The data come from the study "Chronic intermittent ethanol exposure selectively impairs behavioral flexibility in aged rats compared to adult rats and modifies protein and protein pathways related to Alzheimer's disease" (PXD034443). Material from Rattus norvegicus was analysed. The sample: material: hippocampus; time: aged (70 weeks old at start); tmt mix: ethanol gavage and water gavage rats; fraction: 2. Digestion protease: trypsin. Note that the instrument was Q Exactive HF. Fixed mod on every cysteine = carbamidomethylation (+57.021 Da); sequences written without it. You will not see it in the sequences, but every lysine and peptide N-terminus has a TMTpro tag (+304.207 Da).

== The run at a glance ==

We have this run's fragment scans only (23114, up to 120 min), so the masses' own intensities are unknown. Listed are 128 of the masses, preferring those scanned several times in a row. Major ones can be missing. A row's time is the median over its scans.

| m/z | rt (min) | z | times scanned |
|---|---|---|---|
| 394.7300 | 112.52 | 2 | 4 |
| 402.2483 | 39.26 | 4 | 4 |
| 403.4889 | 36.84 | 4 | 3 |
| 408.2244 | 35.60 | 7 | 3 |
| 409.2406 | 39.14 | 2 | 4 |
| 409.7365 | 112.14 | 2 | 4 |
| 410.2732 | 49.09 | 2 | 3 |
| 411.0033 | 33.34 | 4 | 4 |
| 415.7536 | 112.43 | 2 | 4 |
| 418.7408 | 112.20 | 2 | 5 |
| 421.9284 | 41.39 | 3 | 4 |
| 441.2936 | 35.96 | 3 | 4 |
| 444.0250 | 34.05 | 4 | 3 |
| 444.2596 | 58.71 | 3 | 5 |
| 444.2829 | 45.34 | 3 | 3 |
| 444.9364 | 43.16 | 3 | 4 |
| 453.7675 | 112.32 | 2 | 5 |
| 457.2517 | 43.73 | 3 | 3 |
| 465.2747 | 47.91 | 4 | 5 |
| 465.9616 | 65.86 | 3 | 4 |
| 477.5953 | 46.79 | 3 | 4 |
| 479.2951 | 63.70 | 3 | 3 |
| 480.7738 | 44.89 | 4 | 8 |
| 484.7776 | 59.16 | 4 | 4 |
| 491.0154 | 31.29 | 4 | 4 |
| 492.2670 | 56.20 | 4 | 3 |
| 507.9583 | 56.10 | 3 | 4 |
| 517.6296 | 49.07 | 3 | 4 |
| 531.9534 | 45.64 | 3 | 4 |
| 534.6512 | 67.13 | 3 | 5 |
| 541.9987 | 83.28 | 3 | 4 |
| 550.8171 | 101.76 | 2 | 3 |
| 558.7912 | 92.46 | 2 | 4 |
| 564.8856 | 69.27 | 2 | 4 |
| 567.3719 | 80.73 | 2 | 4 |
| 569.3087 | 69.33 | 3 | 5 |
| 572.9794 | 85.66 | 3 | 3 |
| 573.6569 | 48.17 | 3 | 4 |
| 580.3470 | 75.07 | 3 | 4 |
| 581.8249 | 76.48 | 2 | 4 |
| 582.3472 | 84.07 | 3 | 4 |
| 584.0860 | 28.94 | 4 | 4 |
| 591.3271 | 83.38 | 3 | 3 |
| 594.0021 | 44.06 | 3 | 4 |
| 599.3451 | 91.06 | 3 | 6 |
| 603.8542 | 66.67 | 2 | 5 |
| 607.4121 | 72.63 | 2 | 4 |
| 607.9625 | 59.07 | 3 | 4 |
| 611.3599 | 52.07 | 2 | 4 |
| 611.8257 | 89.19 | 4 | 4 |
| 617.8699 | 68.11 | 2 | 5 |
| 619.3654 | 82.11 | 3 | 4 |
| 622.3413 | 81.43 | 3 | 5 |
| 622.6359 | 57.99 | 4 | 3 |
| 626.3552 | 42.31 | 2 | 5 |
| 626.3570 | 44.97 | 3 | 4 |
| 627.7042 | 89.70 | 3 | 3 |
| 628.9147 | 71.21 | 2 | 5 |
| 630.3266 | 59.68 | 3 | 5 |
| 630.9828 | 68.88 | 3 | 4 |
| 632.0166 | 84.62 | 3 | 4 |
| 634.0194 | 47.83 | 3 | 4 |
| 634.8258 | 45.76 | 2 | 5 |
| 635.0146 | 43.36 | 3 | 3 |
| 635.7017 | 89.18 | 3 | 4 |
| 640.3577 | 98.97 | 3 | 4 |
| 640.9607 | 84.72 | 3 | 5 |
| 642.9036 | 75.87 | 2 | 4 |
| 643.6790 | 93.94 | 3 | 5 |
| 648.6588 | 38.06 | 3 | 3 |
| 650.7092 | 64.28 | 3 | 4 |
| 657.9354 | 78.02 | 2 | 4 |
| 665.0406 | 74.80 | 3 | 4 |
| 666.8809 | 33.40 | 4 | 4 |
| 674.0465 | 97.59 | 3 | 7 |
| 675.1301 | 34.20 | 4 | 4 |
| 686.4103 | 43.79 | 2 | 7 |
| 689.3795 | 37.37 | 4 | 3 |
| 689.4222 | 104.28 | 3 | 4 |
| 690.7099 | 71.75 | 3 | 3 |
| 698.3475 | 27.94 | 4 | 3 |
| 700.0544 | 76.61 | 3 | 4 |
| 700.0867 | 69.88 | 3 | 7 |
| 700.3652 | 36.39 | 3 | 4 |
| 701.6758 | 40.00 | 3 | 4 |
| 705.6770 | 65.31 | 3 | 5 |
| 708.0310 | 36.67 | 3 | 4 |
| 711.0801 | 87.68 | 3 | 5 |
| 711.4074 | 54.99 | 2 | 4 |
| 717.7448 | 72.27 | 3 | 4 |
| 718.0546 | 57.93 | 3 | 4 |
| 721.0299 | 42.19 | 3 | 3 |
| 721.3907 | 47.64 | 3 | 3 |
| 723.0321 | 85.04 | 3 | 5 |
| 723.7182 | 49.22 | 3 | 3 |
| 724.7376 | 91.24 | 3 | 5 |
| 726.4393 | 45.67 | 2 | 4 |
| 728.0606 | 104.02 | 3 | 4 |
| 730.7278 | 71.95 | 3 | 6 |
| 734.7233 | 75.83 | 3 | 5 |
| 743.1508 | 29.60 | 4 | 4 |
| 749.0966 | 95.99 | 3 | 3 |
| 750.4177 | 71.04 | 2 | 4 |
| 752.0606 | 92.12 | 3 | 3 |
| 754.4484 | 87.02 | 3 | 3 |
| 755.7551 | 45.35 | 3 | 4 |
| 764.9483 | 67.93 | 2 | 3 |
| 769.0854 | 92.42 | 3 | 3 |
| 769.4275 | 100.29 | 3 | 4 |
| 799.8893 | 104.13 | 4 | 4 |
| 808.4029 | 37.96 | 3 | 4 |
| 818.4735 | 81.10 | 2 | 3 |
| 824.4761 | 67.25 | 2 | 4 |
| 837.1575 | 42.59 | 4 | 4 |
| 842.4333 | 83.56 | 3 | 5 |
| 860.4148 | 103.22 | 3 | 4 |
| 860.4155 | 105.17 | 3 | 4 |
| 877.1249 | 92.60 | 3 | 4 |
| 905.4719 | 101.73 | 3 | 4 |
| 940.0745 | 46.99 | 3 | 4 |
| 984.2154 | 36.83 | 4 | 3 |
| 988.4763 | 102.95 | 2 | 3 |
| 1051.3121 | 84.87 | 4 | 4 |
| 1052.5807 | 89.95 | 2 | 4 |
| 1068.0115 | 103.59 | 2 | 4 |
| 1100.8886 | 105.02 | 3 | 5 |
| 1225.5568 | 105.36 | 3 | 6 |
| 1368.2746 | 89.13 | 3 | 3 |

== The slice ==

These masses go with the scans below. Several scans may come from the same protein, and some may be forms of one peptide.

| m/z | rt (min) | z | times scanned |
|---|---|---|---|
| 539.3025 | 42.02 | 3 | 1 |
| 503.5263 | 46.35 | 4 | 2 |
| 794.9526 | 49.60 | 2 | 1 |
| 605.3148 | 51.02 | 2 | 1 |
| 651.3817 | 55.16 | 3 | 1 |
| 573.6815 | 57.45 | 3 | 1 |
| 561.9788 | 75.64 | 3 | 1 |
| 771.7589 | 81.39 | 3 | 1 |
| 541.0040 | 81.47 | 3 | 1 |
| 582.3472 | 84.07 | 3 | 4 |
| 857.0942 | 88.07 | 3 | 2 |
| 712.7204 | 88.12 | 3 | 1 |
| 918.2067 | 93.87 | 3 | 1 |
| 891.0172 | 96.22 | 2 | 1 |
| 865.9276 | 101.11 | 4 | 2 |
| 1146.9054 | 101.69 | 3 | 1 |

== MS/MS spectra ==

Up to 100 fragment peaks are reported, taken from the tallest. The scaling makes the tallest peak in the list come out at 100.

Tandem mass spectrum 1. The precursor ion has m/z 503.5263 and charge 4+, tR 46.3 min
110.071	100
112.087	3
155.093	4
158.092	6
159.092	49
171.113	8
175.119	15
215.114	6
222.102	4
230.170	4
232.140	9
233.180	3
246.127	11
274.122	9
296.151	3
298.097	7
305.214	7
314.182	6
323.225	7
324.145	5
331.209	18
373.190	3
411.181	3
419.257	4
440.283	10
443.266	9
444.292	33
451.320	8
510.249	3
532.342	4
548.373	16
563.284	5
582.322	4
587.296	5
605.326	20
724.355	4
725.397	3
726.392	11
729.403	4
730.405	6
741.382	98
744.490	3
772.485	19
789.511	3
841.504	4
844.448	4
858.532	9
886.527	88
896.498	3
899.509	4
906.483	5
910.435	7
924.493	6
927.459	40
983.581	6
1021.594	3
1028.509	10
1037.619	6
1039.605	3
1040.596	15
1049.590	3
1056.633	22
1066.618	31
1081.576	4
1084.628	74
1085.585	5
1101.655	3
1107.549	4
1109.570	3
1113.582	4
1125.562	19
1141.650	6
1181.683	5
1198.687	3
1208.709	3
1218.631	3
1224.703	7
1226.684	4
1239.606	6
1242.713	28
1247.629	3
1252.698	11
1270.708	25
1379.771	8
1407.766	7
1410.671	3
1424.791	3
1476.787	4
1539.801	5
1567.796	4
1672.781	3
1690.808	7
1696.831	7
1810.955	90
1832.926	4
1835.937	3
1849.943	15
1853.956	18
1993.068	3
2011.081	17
ID: no confident match

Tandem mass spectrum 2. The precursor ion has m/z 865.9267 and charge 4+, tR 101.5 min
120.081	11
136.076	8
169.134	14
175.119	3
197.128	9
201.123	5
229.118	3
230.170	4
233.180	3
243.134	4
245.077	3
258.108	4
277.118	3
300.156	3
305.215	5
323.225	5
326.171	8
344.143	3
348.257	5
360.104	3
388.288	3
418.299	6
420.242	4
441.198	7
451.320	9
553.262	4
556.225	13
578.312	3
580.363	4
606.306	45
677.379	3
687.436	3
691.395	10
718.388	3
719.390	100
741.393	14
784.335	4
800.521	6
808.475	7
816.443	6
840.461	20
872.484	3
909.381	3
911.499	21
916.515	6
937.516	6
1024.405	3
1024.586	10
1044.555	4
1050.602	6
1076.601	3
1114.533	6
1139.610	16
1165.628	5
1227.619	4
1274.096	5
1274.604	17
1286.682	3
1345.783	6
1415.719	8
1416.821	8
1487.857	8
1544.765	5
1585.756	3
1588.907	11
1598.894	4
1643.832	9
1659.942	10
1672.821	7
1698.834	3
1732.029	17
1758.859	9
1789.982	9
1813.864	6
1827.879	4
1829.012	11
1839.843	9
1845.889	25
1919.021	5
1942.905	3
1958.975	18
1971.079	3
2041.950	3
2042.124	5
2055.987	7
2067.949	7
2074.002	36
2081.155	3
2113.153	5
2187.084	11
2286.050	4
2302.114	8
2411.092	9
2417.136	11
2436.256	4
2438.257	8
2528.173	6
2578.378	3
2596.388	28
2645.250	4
ID: DGELPVEDDIDLSDVELDDLEKDEL with a sodium ion in place of a proton (+21.982 Da) (unlocalised)
ID confidence: 90%
Ion assignments:
internal PV-CO	169.134
internal PV	197.128
internal LS	201.123
internal VE	229.118
y2-H2O	243.134
internal ED	245.077
internal GEL	300.156
tag ion	305.215
internal PVE	326.171
internal VED	344.143
internal EDD	360.104
b1	420.242
internal PVED	441.198
internal PVEDD	556.225
a3	578.312
b3	606.306
internal EKD	677.379
a4	691.395
b4	719.390
y4	808.475
b5	816.443
y5	937.516
b7	1044.555
y6	1050.602
y7	1165.628
b9	1274.604
y9	1415.719
y10	1544.765
y11	1643.832
y12	1758.859
y13-H2O	1827.879
y13	1845.889
y14	1958.975
y15-H2O	2055.987
y15	2074.002
y16	2187.084
y17	2302.114
b19	2411.092
y18	2417.136
y19-H2O	2528.173
y20	2645.250

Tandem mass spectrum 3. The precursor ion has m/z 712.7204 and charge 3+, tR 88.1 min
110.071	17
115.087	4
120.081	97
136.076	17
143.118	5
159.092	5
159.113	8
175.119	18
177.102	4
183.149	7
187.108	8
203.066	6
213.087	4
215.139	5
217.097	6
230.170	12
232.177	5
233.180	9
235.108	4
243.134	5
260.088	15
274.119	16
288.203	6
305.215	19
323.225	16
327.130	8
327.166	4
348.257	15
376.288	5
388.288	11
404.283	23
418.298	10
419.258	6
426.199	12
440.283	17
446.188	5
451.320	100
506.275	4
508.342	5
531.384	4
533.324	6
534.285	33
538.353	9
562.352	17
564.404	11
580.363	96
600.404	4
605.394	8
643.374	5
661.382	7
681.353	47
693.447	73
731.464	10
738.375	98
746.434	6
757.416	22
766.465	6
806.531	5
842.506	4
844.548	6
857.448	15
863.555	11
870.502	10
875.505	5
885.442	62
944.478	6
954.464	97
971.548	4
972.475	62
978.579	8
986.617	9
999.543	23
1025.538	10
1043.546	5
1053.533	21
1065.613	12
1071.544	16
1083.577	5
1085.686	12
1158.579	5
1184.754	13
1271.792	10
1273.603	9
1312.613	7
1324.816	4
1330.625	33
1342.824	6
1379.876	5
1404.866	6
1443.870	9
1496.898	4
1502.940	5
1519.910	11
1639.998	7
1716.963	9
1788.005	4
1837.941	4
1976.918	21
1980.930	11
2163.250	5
ID: NDFGFSVSDGLLEK
ID confidence: 99%
Ion assignments:
F immonium	120.081
internal SV-CO	159.113
internal SV	187.108
internal SD	203.066
internal LE-CO	215.139
internal FS-H2O	217.097
internal FS	235.108
internal LE	243.134
internal SDG	260.088
tag ion	305.215
b1	419.258
y1	451.320
b2	534.285
y2-H2O	562.352
y2	580.363
b3	681.353
y3	693.447
b4	738.375
y4	806.531
a5	857.448
y5	863.555
b5	885.442
a6	944.478
b6-H2O	954.464
b6	972.475
y6	978.579
a7	1043.546
b7-H2O	1053.533
y7	1065.613
b7	1071.544
b8	1158.579
b9	1273.603
b10-H2O	1312.613
b10	1330.625

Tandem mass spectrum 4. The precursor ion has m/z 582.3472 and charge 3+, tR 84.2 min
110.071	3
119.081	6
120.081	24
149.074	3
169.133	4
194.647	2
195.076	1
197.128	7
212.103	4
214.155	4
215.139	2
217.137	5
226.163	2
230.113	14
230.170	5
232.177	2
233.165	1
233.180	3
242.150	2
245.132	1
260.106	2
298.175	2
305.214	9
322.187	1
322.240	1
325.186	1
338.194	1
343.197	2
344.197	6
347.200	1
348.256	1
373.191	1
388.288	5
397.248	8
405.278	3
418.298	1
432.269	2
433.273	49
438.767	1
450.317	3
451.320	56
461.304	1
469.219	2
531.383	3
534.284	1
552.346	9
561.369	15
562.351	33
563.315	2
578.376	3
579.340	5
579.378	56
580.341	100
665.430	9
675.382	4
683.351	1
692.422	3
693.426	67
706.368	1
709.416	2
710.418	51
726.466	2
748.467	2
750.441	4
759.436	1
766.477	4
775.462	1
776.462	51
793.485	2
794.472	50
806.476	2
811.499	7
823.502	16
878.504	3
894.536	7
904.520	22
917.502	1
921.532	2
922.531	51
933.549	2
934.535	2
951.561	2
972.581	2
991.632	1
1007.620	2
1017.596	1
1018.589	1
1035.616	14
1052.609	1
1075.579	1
ID: QFLTQLMQK
ID confidence: 99%
Ion assignments:
F immonium	120.081
internal LT-H2O	197.128
internal TQ-H2O	212.103
internal QL-CO	214.155
internal LT	215.139
internal LM-CO	217.137
y1²⁺	226.163
internal TQ	230.113
internal QL	242.150
internal LM	245.132
internal MQ	260.106
tag ion	305.214
internal LTQ-H2O	325.186
internal LTQ	343.197
y3-NH3²⁺	347.200
internal QLM	373.191
a1	405.278
b1	433.273
y1	451.320
a2	552.346
y2-H2O	561.369
y2-NH3	562.351
b2-NH3	563.315
y2	579.378
b2	580.341
a3	665.430
b3	693.426
y3	710.418
a4	766.477
b4-H2O	776.462
b4	794.472
y4-NH3	806.476
y4	823.502
a5	894.536
b5-H2O	904.520
b5	922.531
y5-NH3	934.535
y5	951.561
a6	1007.620
b6-H2O	1017.596
b6-NH3	1018.589
b6	1035.616
y6	1052.609

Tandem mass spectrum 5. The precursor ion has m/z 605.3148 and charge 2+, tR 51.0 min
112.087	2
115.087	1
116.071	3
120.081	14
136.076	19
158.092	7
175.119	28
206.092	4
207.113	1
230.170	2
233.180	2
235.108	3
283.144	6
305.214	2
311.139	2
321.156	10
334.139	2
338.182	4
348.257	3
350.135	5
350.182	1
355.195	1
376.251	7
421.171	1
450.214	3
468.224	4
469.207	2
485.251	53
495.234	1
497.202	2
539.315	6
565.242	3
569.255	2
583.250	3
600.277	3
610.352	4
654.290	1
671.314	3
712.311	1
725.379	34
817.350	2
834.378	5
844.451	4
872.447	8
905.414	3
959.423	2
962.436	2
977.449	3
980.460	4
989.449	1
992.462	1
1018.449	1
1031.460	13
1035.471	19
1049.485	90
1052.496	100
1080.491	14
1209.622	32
ID: AYADFYR
ID confidence: 99%
Ion assignments:
R-NH3 immonium	112.087
F immonium	120.081
Y immonium	136.076
y1-NH3	158.092
y1	175.119
tag ion	305.214
y2-NH3	321.156
internal ADF	334.139
y2	338.182
a1	348.257
internal YAD	350.135
b1	376.251
y3-NH3	468.224
y3	485.251
internal YADF	497.202
b2	539.315
y4-NH3	583.250
y4	600.277
b3	610.352
y5-NH3	654.290
y5	671.314
b4	725.379
y6-NH3	817.350
y6	834.378
a5	844.451
b5	872.447
precursor	1209.622

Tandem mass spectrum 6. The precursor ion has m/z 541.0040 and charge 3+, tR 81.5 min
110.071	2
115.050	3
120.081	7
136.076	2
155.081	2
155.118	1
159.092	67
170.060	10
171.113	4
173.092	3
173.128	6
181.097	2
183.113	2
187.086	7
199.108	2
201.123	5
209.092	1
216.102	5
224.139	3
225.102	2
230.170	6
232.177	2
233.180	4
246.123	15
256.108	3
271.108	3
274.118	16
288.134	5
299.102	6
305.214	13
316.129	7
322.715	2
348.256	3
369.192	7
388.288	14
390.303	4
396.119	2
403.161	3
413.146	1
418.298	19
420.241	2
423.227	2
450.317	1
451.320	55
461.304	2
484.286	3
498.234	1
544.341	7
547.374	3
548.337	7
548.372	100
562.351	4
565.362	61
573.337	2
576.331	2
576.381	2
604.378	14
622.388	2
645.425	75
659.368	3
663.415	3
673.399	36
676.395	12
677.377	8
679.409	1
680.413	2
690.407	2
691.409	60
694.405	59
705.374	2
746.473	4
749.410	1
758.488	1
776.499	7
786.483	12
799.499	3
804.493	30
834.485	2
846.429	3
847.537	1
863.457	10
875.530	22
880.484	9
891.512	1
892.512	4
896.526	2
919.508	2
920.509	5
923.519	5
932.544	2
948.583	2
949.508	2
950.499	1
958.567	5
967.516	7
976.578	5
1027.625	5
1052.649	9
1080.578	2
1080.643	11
ID: LWSLATPPK
ID confidence: 99%
Ion assignments:
internal AT-H2O	155.081
W immonium	159.092
internal TP-CO	171.113
internal AT	173.092
internal SL-CO	173.128
internal TP-H2O	181.097
internal SL-H2O	183.113
internal TP	199.108
internal SL	201.123
internal WS-CO	246.123
internal WS-H2O	256.108
internal WS	274.118
tag ion	305.214
a1	390.303
b1	418.298
y1	451.320
y2	548.372
a2	576.381
b2	604.378
y3	645.425
a3	663.415
b3-H2O	673.399
b3	691.409
y4	746.473
a4	776.499
b4-H2O	786.483
y5-H2O	799.499
b4	804.493
a5	847.537
b5	875.530
a6	948.583
b6-H2O	958.567
b6	976.578

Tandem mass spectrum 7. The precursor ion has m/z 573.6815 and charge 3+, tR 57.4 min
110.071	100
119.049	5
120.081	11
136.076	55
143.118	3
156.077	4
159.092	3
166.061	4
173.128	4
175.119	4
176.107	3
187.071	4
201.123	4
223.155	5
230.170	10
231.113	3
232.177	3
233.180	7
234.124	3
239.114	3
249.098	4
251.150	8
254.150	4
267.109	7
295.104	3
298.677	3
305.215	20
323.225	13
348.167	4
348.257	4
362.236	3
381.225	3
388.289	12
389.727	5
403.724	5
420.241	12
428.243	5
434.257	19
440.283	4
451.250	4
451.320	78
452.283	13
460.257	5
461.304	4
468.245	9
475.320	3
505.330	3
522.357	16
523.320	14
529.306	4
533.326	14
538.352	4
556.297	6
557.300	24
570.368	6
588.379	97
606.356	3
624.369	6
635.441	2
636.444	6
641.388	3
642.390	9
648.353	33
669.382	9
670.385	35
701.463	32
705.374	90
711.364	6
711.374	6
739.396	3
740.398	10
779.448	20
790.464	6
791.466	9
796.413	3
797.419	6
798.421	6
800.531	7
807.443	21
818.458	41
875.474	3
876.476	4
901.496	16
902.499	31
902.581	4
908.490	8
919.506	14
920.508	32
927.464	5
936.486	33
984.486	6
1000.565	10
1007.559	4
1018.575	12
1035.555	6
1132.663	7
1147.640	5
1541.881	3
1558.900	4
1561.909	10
ID: EVN[Deamidated]GITVLHK
ID confidence: 99%
Ion assignments:
H immonium	110.071
internal TV-CO	173.128
internal TV	201.123
internal LH-CO	223.155
internal LH	251.150
tag ion	305.215
b1	434.257
y1	451.320
a2	505.330
b2	533.326
y2-H2O	570.368
y2	588.379
b3	648.353
y3	701.463
b4	705.374
a5	790.464
y4	800.531
b5	818.458
b6-H2O	901.496
b6	919.506
b7-H2O	1000.565
b7	1018.575

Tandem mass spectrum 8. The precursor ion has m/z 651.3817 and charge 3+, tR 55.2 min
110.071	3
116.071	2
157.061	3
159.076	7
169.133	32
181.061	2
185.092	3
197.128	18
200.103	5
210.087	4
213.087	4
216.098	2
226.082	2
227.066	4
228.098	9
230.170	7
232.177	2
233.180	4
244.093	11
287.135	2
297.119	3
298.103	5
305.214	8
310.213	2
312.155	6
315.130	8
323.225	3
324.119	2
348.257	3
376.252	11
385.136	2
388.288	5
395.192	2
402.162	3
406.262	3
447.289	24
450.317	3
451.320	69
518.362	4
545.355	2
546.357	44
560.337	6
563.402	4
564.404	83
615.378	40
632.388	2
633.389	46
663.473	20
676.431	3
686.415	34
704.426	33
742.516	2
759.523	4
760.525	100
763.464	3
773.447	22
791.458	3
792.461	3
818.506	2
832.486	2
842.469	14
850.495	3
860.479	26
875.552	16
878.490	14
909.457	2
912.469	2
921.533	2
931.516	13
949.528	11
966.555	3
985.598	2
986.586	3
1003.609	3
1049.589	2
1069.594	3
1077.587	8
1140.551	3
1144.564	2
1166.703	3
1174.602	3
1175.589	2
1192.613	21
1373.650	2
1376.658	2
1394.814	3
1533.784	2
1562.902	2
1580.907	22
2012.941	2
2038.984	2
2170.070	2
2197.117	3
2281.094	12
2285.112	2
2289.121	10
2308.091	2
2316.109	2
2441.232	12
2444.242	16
ID: AAVSASSAQDPVLK
ID confidence: 99%
Ion assignments:
internal SA	159.076
internal PV-CO	169.133
internal DP-CO	185.092
internal PV	197.128
internal AQ	200.103
internal DP	213.087
internal QD-CO	216.098
internal QD	244.093
internal SAQ	287.135
tag ion	305.214
internal PVL	310.213
internal DPV	312.155
internal AQD	315.130
a1	348.257
b1	376.252
internal SAQD	402.162
b2	447.289
y1	451.320
a3	518.362
b3	546.357
y2	564.404
b4-H2O	615.378
b4	633.389
y3	663.473
a5	676.431
b5-H2O	686.415
b5	704.426
y4-H2O	742.516
y4	760.525
a6	763.464
b6-H2O	773.447
b6	791.458
a7	850.495
b7-H2O	860.479
y5	875.552
b7	878.490
a8	921.533
b8-H2O	931.516
b8	949.528
y6-H2O	985.598
y6-NH3	986.586
y6	1003.609
a9	1049.589
b9	1077.587
b10-H2O	1174.602
b10-NH3	1175.589
b10	1192.613

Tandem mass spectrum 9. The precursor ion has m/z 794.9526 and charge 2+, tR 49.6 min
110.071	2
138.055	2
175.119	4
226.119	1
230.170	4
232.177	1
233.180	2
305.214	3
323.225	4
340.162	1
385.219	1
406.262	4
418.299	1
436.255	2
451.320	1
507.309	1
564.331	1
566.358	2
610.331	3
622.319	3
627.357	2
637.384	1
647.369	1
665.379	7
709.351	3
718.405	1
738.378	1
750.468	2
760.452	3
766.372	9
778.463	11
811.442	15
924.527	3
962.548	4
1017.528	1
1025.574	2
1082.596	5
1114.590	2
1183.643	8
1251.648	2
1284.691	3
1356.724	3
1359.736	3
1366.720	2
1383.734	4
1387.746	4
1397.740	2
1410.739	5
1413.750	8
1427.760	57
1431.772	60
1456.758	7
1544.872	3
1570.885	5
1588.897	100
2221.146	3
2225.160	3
ID: TTGTIPSPQNLR
ID confidence: 99%
Ion assignments:
y1	175.119
tag ion	305.214
y3-NH3	385.219
b1	406.262
b2	507.309
b3	564.331
y5-NH3	610.331
y5	627.357
a4	637.384
b4-H2O	647.369
b4	665.379
a5	750.468
b5-H2O	760.452
b5	778.463
y7	811.442
y8	924.527
b7	962.548
y9	1025.574
y10	1082.596
y11	1183.643
precursor	1588.897

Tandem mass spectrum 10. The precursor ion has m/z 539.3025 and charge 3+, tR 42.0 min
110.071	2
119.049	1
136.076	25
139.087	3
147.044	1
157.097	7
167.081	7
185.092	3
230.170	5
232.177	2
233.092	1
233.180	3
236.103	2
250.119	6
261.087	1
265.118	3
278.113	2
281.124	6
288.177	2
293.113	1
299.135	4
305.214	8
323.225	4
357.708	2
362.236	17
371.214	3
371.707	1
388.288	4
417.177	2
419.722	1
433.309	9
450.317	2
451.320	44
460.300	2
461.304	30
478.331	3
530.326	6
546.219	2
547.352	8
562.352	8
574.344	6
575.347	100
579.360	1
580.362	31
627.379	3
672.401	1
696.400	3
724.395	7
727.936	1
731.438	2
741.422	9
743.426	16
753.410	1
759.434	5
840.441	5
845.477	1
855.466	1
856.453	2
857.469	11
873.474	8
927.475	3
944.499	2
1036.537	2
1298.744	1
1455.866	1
ID: GVNPSNYEK
ID confidence: 99%
Ion assignments:
Y immonium	136.076
internal PS-CO	157.097
internal PS-H2O	167.081
internal PS	185.092
internal NY-CO	250.119
internal YE-CO	265.118
internal NY	278.113
internal NPS-H2O	281.124
internal YE	293.113
internal NPS	299.135
tag ion	305.214
b1	362.236
a2	433.309
y1	451.320
b2	461.304
a3	547.352
y2-H2O	562.352
b3	575.347
y2	580.362
b4	672.401
a5	731.438
b5-H2O	741.422
y3	743.426
b5	759.434
y4-NH3	840.441
a6	845.477
b6-H2O	855.466
b6-NH3	856.453
y4	857.469
b6	873.474
y5-NH3	927.475
y5	944.499
b7	1036.537

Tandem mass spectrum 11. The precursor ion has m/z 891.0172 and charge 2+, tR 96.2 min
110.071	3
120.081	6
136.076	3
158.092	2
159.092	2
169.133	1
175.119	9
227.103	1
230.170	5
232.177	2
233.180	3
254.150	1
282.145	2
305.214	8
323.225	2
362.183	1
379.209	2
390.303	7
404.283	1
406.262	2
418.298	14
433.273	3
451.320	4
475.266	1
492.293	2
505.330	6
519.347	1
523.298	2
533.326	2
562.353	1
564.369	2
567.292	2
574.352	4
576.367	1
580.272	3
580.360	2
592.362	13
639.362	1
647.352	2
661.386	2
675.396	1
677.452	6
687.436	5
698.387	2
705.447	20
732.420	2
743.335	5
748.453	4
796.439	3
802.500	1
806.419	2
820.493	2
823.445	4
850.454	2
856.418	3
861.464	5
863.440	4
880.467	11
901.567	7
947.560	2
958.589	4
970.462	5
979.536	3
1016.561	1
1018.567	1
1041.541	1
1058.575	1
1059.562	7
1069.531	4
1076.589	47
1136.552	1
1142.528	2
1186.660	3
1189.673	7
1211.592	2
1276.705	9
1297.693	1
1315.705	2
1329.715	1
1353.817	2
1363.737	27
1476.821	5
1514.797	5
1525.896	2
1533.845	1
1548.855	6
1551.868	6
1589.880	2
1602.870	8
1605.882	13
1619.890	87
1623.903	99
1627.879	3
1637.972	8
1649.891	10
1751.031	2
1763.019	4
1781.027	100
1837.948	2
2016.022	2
ID: LSSLPVGPSFLGFR
ID confidence: 99%
Ion assignments:
F immonium	120.081
y1-NH3	158.092
y1	175.119
internal PVG	254.150
tag ion	305.214
y3-NH3	362.183
y3	379.209
a1	390.303
b1	418.298
y4-NH3	475.266
y4	492.293
b2	505.330
a3	564.369
b3-H2O	574.352
b3	592.362
y5	639.362
a4	677.452
b4-H2O	687.436
b4	705.447
b5	802.500
y7-NH3	806.419
y7	823.445
y8-NH3	863.440
y8	880.467
b6	901.567
b7	958.589
y9	979.536
y10-H2O	1058.575
y10-NH3	1059.562
y10	1076.589
y11	1189.673
y12	1276.705
y13	1363.737
precursor	1781.027

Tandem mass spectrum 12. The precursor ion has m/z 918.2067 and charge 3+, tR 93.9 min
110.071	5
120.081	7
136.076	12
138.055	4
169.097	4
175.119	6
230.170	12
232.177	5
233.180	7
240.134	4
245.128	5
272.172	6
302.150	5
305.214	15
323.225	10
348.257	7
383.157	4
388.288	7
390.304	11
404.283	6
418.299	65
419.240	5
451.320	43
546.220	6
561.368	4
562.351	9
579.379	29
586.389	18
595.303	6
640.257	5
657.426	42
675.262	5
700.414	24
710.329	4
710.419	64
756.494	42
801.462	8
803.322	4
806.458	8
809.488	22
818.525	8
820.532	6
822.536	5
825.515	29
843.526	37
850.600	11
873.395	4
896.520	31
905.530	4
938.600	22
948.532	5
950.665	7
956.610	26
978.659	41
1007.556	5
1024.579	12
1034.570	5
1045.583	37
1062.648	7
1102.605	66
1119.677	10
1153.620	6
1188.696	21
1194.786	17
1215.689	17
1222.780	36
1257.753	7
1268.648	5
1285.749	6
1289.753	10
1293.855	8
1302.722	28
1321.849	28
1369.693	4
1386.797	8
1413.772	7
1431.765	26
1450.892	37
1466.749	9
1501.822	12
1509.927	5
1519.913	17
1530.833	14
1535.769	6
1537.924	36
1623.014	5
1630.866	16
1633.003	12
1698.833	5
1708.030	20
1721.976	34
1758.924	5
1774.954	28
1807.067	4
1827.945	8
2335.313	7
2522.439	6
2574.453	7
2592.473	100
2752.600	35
ID: LKQPFVESLGPFTPAIFPR
ID confidence: 99%
Ion assignments:
F immonium	120.081
y1	175.119
y2	272.172
internal GPF	302.150
tag ion	305.214
a1	390.304
b1	418.299
y3	419.240
y6	700.414
y7	801.462
b2	850.600
y8	948.532
a3	950.665
b3	978.659
y9	1045.583
y10	1102.605
a5	1194.786
y11	1215.689
b5	1222.780
b18²⁺	1289.753
a6	1293.855
y12	1302.722
b6	1321.849
y13	1431.765
b7	1450.892
a8	1509.927
b8-H2O	1519.913
y14	1530.833
b8	1537.924
b9-H2O	1633.003
b10	1708.030
y16	1774.954
y18	2335.313
precursor	2752.600

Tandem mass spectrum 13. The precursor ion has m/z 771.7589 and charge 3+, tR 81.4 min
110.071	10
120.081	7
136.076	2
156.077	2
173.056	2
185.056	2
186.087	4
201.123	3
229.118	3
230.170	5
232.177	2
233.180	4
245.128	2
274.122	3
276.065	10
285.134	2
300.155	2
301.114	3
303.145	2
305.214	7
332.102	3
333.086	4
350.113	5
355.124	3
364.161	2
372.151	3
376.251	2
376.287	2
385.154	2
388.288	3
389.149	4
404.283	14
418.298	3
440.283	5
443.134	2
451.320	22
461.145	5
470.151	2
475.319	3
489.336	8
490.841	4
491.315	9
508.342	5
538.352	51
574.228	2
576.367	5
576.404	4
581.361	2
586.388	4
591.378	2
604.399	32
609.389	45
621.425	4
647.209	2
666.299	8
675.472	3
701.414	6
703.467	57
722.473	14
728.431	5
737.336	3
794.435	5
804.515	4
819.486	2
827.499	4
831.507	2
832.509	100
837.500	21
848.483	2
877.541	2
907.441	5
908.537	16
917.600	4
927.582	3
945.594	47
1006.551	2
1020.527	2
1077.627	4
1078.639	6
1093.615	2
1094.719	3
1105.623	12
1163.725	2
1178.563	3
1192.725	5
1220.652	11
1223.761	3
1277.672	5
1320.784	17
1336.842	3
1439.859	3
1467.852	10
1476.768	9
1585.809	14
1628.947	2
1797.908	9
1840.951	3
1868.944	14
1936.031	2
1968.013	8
ID: VSLVELCDGQADLASK
ID confidence: 99%
Ion assignments:
internal DG	173.056
internal GQ	186.087
internal SL	201.123
internal VE	229.118
internal LC	274.122
internal CD	276.065
internal ADL	300.155
internal DGQ	301.114
tag ion	305.214
internal CDG	333.086
internal DGQA	372.151
a1	376.287
internal LCD	389.149
b1	404.283
y1	451.320
internal CDGQ	461.145
b2	491.315
y2	538.352
a3	576.404
b3-H2O	586.388
y3-H2O	591.378
b3	604.399
y3	609.389
a4	675.472
b4	703.467
y4	722.473
a5	804.515
y5-H2O	819.486
b5	832.509
y5	837.500
y6	908.537
a6	917.600
b6-H2O	927.582
b6	945.594
a7	1077.627
y8	1093.615
b7	1105.623
b8	1220.652
b9	1277.672
b11	1476.768

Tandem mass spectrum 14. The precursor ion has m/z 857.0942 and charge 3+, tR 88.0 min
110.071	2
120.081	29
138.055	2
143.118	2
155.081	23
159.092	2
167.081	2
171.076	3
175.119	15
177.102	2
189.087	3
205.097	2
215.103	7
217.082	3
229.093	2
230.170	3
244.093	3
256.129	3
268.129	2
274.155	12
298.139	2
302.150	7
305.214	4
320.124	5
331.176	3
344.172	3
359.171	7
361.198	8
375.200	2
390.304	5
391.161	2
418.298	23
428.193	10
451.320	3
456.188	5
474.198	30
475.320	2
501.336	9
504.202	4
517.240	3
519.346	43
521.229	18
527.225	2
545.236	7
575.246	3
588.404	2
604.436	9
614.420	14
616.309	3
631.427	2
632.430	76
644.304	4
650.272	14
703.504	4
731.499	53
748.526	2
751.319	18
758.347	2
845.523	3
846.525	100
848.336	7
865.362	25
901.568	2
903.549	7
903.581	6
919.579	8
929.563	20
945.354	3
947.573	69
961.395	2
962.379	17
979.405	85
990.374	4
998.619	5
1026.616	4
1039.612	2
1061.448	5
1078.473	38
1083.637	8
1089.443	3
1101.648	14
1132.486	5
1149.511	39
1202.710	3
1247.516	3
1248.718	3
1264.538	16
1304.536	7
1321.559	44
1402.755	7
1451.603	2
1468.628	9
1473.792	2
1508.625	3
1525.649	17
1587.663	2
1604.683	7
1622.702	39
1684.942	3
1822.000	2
ID: LTIVDTPGFGDAVNNTECWR
ID confidence: 99%
Ion assignments:
F immonium	120.081
internal PG	155.081
W immonium	159.092
y1	175.119
internal GF-CO	177.102
internal DT-CO	189.087
internal GF	205.097
internal VD	215.103
internal DT	217.082
internal NN	229.093
internal GDA	244.093
internal TPG	256.129
internal PGF	302.150
tag ion	305.214
internal FGD	320.124
y2-NH3	344.172
internal PGFG	359.171
y2	361.198
a1	390.304
internal FGDA	391.161
b1	418.298
internal PGFGD	474.198
b2-H2O	501.336
y3-NH3	504.202
b2	519.346
y3	521.229
internal PGFGDA	545.236
a3	604.436
b3-H2O	614.420
b3	632.430
y4	650.272
a4	703.504
b4	731.499
y5	751.319
b5	846.525
y6-NH3	848.336
y6	865.362
a6	919.579
b6-H2O	929.563
b6	947.573
y7-H2O	961.395
y7-NH3	962.379
y7	979.405
b7-H2O	1026.616
y8-NH3	1061.448
y8	1078.473
b8-H2O	1083.637
b8	1101.648
y9-NH3	1132.486
y9	1149.511
y10-NH3	1247.516
b9	1248.718
y10	1264.538
y11-NH3	1304.536
y11	1321.559
b11-H2O	1402.755
y12-NH3	1451.603
y12	1468.628
b12-H2O	1473.792
y13-NH3	1508.625
y13	1525.649
y14-H2O	1604.683
y14	1622.702

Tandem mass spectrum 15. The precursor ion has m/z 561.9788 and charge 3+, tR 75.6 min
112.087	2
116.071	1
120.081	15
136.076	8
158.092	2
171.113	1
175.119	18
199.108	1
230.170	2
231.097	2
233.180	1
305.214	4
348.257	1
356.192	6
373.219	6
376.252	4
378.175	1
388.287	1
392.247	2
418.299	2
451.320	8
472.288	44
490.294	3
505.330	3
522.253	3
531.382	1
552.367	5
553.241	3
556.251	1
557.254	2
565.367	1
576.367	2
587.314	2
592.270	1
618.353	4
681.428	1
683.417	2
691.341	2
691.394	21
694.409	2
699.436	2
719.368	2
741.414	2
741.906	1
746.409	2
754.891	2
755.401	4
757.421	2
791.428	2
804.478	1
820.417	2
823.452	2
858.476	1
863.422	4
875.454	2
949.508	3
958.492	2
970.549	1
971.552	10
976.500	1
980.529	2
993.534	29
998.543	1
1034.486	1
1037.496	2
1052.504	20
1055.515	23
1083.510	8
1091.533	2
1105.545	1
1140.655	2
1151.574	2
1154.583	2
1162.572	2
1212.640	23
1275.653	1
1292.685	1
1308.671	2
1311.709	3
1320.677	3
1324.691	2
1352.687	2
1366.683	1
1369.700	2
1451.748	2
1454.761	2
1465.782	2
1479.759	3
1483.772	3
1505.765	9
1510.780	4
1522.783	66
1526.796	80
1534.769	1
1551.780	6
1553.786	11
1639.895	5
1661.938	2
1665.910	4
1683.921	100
ID: SLADLTAVDVPTR with a sodium ion in place of a proton (+21.982 Da); the site is not settled
ID confidence: 90%
Ion assignments:
R-NH3 immonium	112.087
y1-NH3	158.092
y1	175.119
tag ion	305.214
y3-NH3	356.192
y3	373.219
b1	392.247
y4	472.288
b2	505.330
b3	576.367
y5	587.314
y7	757.421
y8	858.476
a7	970.549
y9	971.552
b7-H2O	980.529
b7	998.543
y10-NH3	1091.533
y11-NH3	1162.572
b9	1212.640
y12-NH3	1275.653
y12	1292.685
b10	1311.709
precursor	1683.921

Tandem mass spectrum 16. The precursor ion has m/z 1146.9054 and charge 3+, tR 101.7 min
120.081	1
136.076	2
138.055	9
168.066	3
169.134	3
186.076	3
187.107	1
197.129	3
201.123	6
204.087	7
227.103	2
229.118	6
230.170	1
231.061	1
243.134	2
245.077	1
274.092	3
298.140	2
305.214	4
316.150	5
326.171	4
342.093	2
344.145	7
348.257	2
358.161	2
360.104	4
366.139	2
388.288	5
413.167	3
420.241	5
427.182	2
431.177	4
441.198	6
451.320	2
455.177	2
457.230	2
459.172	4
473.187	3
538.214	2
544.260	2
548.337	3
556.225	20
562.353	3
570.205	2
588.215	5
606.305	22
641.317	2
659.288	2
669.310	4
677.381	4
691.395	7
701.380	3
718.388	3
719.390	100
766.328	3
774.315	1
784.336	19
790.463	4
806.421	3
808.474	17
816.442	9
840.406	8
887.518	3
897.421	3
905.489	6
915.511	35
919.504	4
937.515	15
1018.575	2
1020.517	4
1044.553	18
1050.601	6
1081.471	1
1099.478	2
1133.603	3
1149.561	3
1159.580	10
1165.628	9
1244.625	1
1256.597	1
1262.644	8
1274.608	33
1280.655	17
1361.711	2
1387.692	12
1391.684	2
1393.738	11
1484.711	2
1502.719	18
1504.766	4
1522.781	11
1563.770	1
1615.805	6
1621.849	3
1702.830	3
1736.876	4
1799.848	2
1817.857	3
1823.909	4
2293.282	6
Relative to scan 2, the neutral mass is about 21.98 Da lighter. Recurring here: that scan's b4, b5, b7, b9, y4, y5, y6 and y7. Shifted by that mass: scan 2's y9 to 1393.738, y10 to 1522.781, y11 to 1621.849, y12 to 1736.876, y13 to 1823.909.
ID: DGELPVEDDIDLSDVELDDLEKDEL
ID confidence: 99%
Ion assignments:
internal PV-CO	169.134
internal PV	197.129
internal LS	201.123
internal VE	229.118
internal DD	231.061
y2-H2O	243.134
internal ED	245.077
internal DLS-H2O	298.140
tag ion	305.214
internal DLS	316.150
internal PVE	326.171
internal EDD-H2O	342.093
internal VED	344.145
y3-H2O	358.161
internal EDD	360.104
b1	420.241
internal DLSD	431.177
internal PVED	441.198
internal DIDL	457.230
internal VEDD	459.172
internal EDDI	473.187
internal KD	548.337
internal PVEDD	556.225
internal EK	562.353
b3	606.305
internal PVEDDI	669.310
internal EKD	677.381
a4	691.395
b4-H2O	701.380
b4	719.390
y4-H2O	790.463
internal EKDE	806.421
y4	808.474
b5	816.442
a6	887.518
b6	915.511
y5-H2O	919.504
y5	937.515
b7	1044.553
y6	1050.601
b8	1159.580
y7	1165.628
b9-H2O	1256.597
y8-H2O	1262.644
b9	1274.608
y8	1280.655
b10	1387.692
y9	1393.738
b11-H2O	1484.711
b11	1502.719
y10-H2O	1504.766
y10	1522.781
b12	1615.805
y11	1621.849
b13	1702.830
y12	1736.876
b14-H2O	1799.848
b14	1817.857
y13	1823.909

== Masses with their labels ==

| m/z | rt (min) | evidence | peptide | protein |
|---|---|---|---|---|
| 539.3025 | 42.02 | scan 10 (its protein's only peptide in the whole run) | GVNPSNYEK | Adprh (rests on one peptide) |
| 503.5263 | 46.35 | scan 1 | unknown | - |
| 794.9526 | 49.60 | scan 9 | TTGTIPSPQNLR | Mpp3 |
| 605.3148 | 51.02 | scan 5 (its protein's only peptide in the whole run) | AYADFYR | Cox6c2 (or a close relative) (rests on one peptide) |
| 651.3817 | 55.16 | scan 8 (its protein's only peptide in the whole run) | AAVSASSAQDPVLK | Dmac1 (rests on one peptide) |
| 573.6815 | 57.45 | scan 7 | EVN[Deamidated]GITVLHK | Mpp3 |
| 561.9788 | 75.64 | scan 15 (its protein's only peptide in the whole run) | SLADLTAVDVPTR with a sodium ion in place of a proton (+21.982 Da); the site is not settled | Ndufs3 (rests on one peptide) |
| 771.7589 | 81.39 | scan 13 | VSLVELCDGQADLASK | Fam120c |
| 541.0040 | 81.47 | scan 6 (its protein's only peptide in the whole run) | LWSLATPPK | Larp6 (rests on one peptide) |
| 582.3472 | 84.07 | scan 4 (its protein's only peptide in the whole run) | QFLTQLMQK | Sf3a1 (rests on one peptide) |
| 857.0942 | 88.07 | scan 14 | LTIVDTPGFGDAVNNTECWR | Septin4 |
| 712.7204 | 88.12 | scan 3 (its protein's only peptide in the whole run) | NDFGFSVSDGLLEK | Grip2 (rests on one peptide) |
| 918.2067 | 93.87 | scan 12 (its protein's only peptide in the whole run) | LKQPFVESLGPFTPAIFPR | Agt (rests on one peptide) |
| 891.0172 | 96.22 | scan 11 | LSSLPVGPSFLGFR | Fam120c |
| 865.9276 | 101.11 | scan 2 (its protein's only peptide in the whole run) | DGELPVEDDIDLSDVELDDLEKDEL plus a sodium ion in place of a proton (+21.982 Da), site not determined | Pdia6 (rests on one peptide) |
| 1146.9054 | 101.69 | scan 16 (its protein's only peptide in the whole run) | DGELPVEDDIDLSDVELDDLEKDEL | Pdia6 (rests on one peptide) |

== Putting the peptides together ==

- Scans 7 and 9: 2 peptides of MAGUK p55 subfamily member 3 (Mpp3, O88954). These scans cover residues 185-194 and 301-312 of its 585 residues.
- Scans 11 and 13: 2 peptides of Family with sequence similarity 120 member C (Fam120c, A0A8I6A052). These scans cover residues 543-556 and 1003-1018 of its 1229 residues.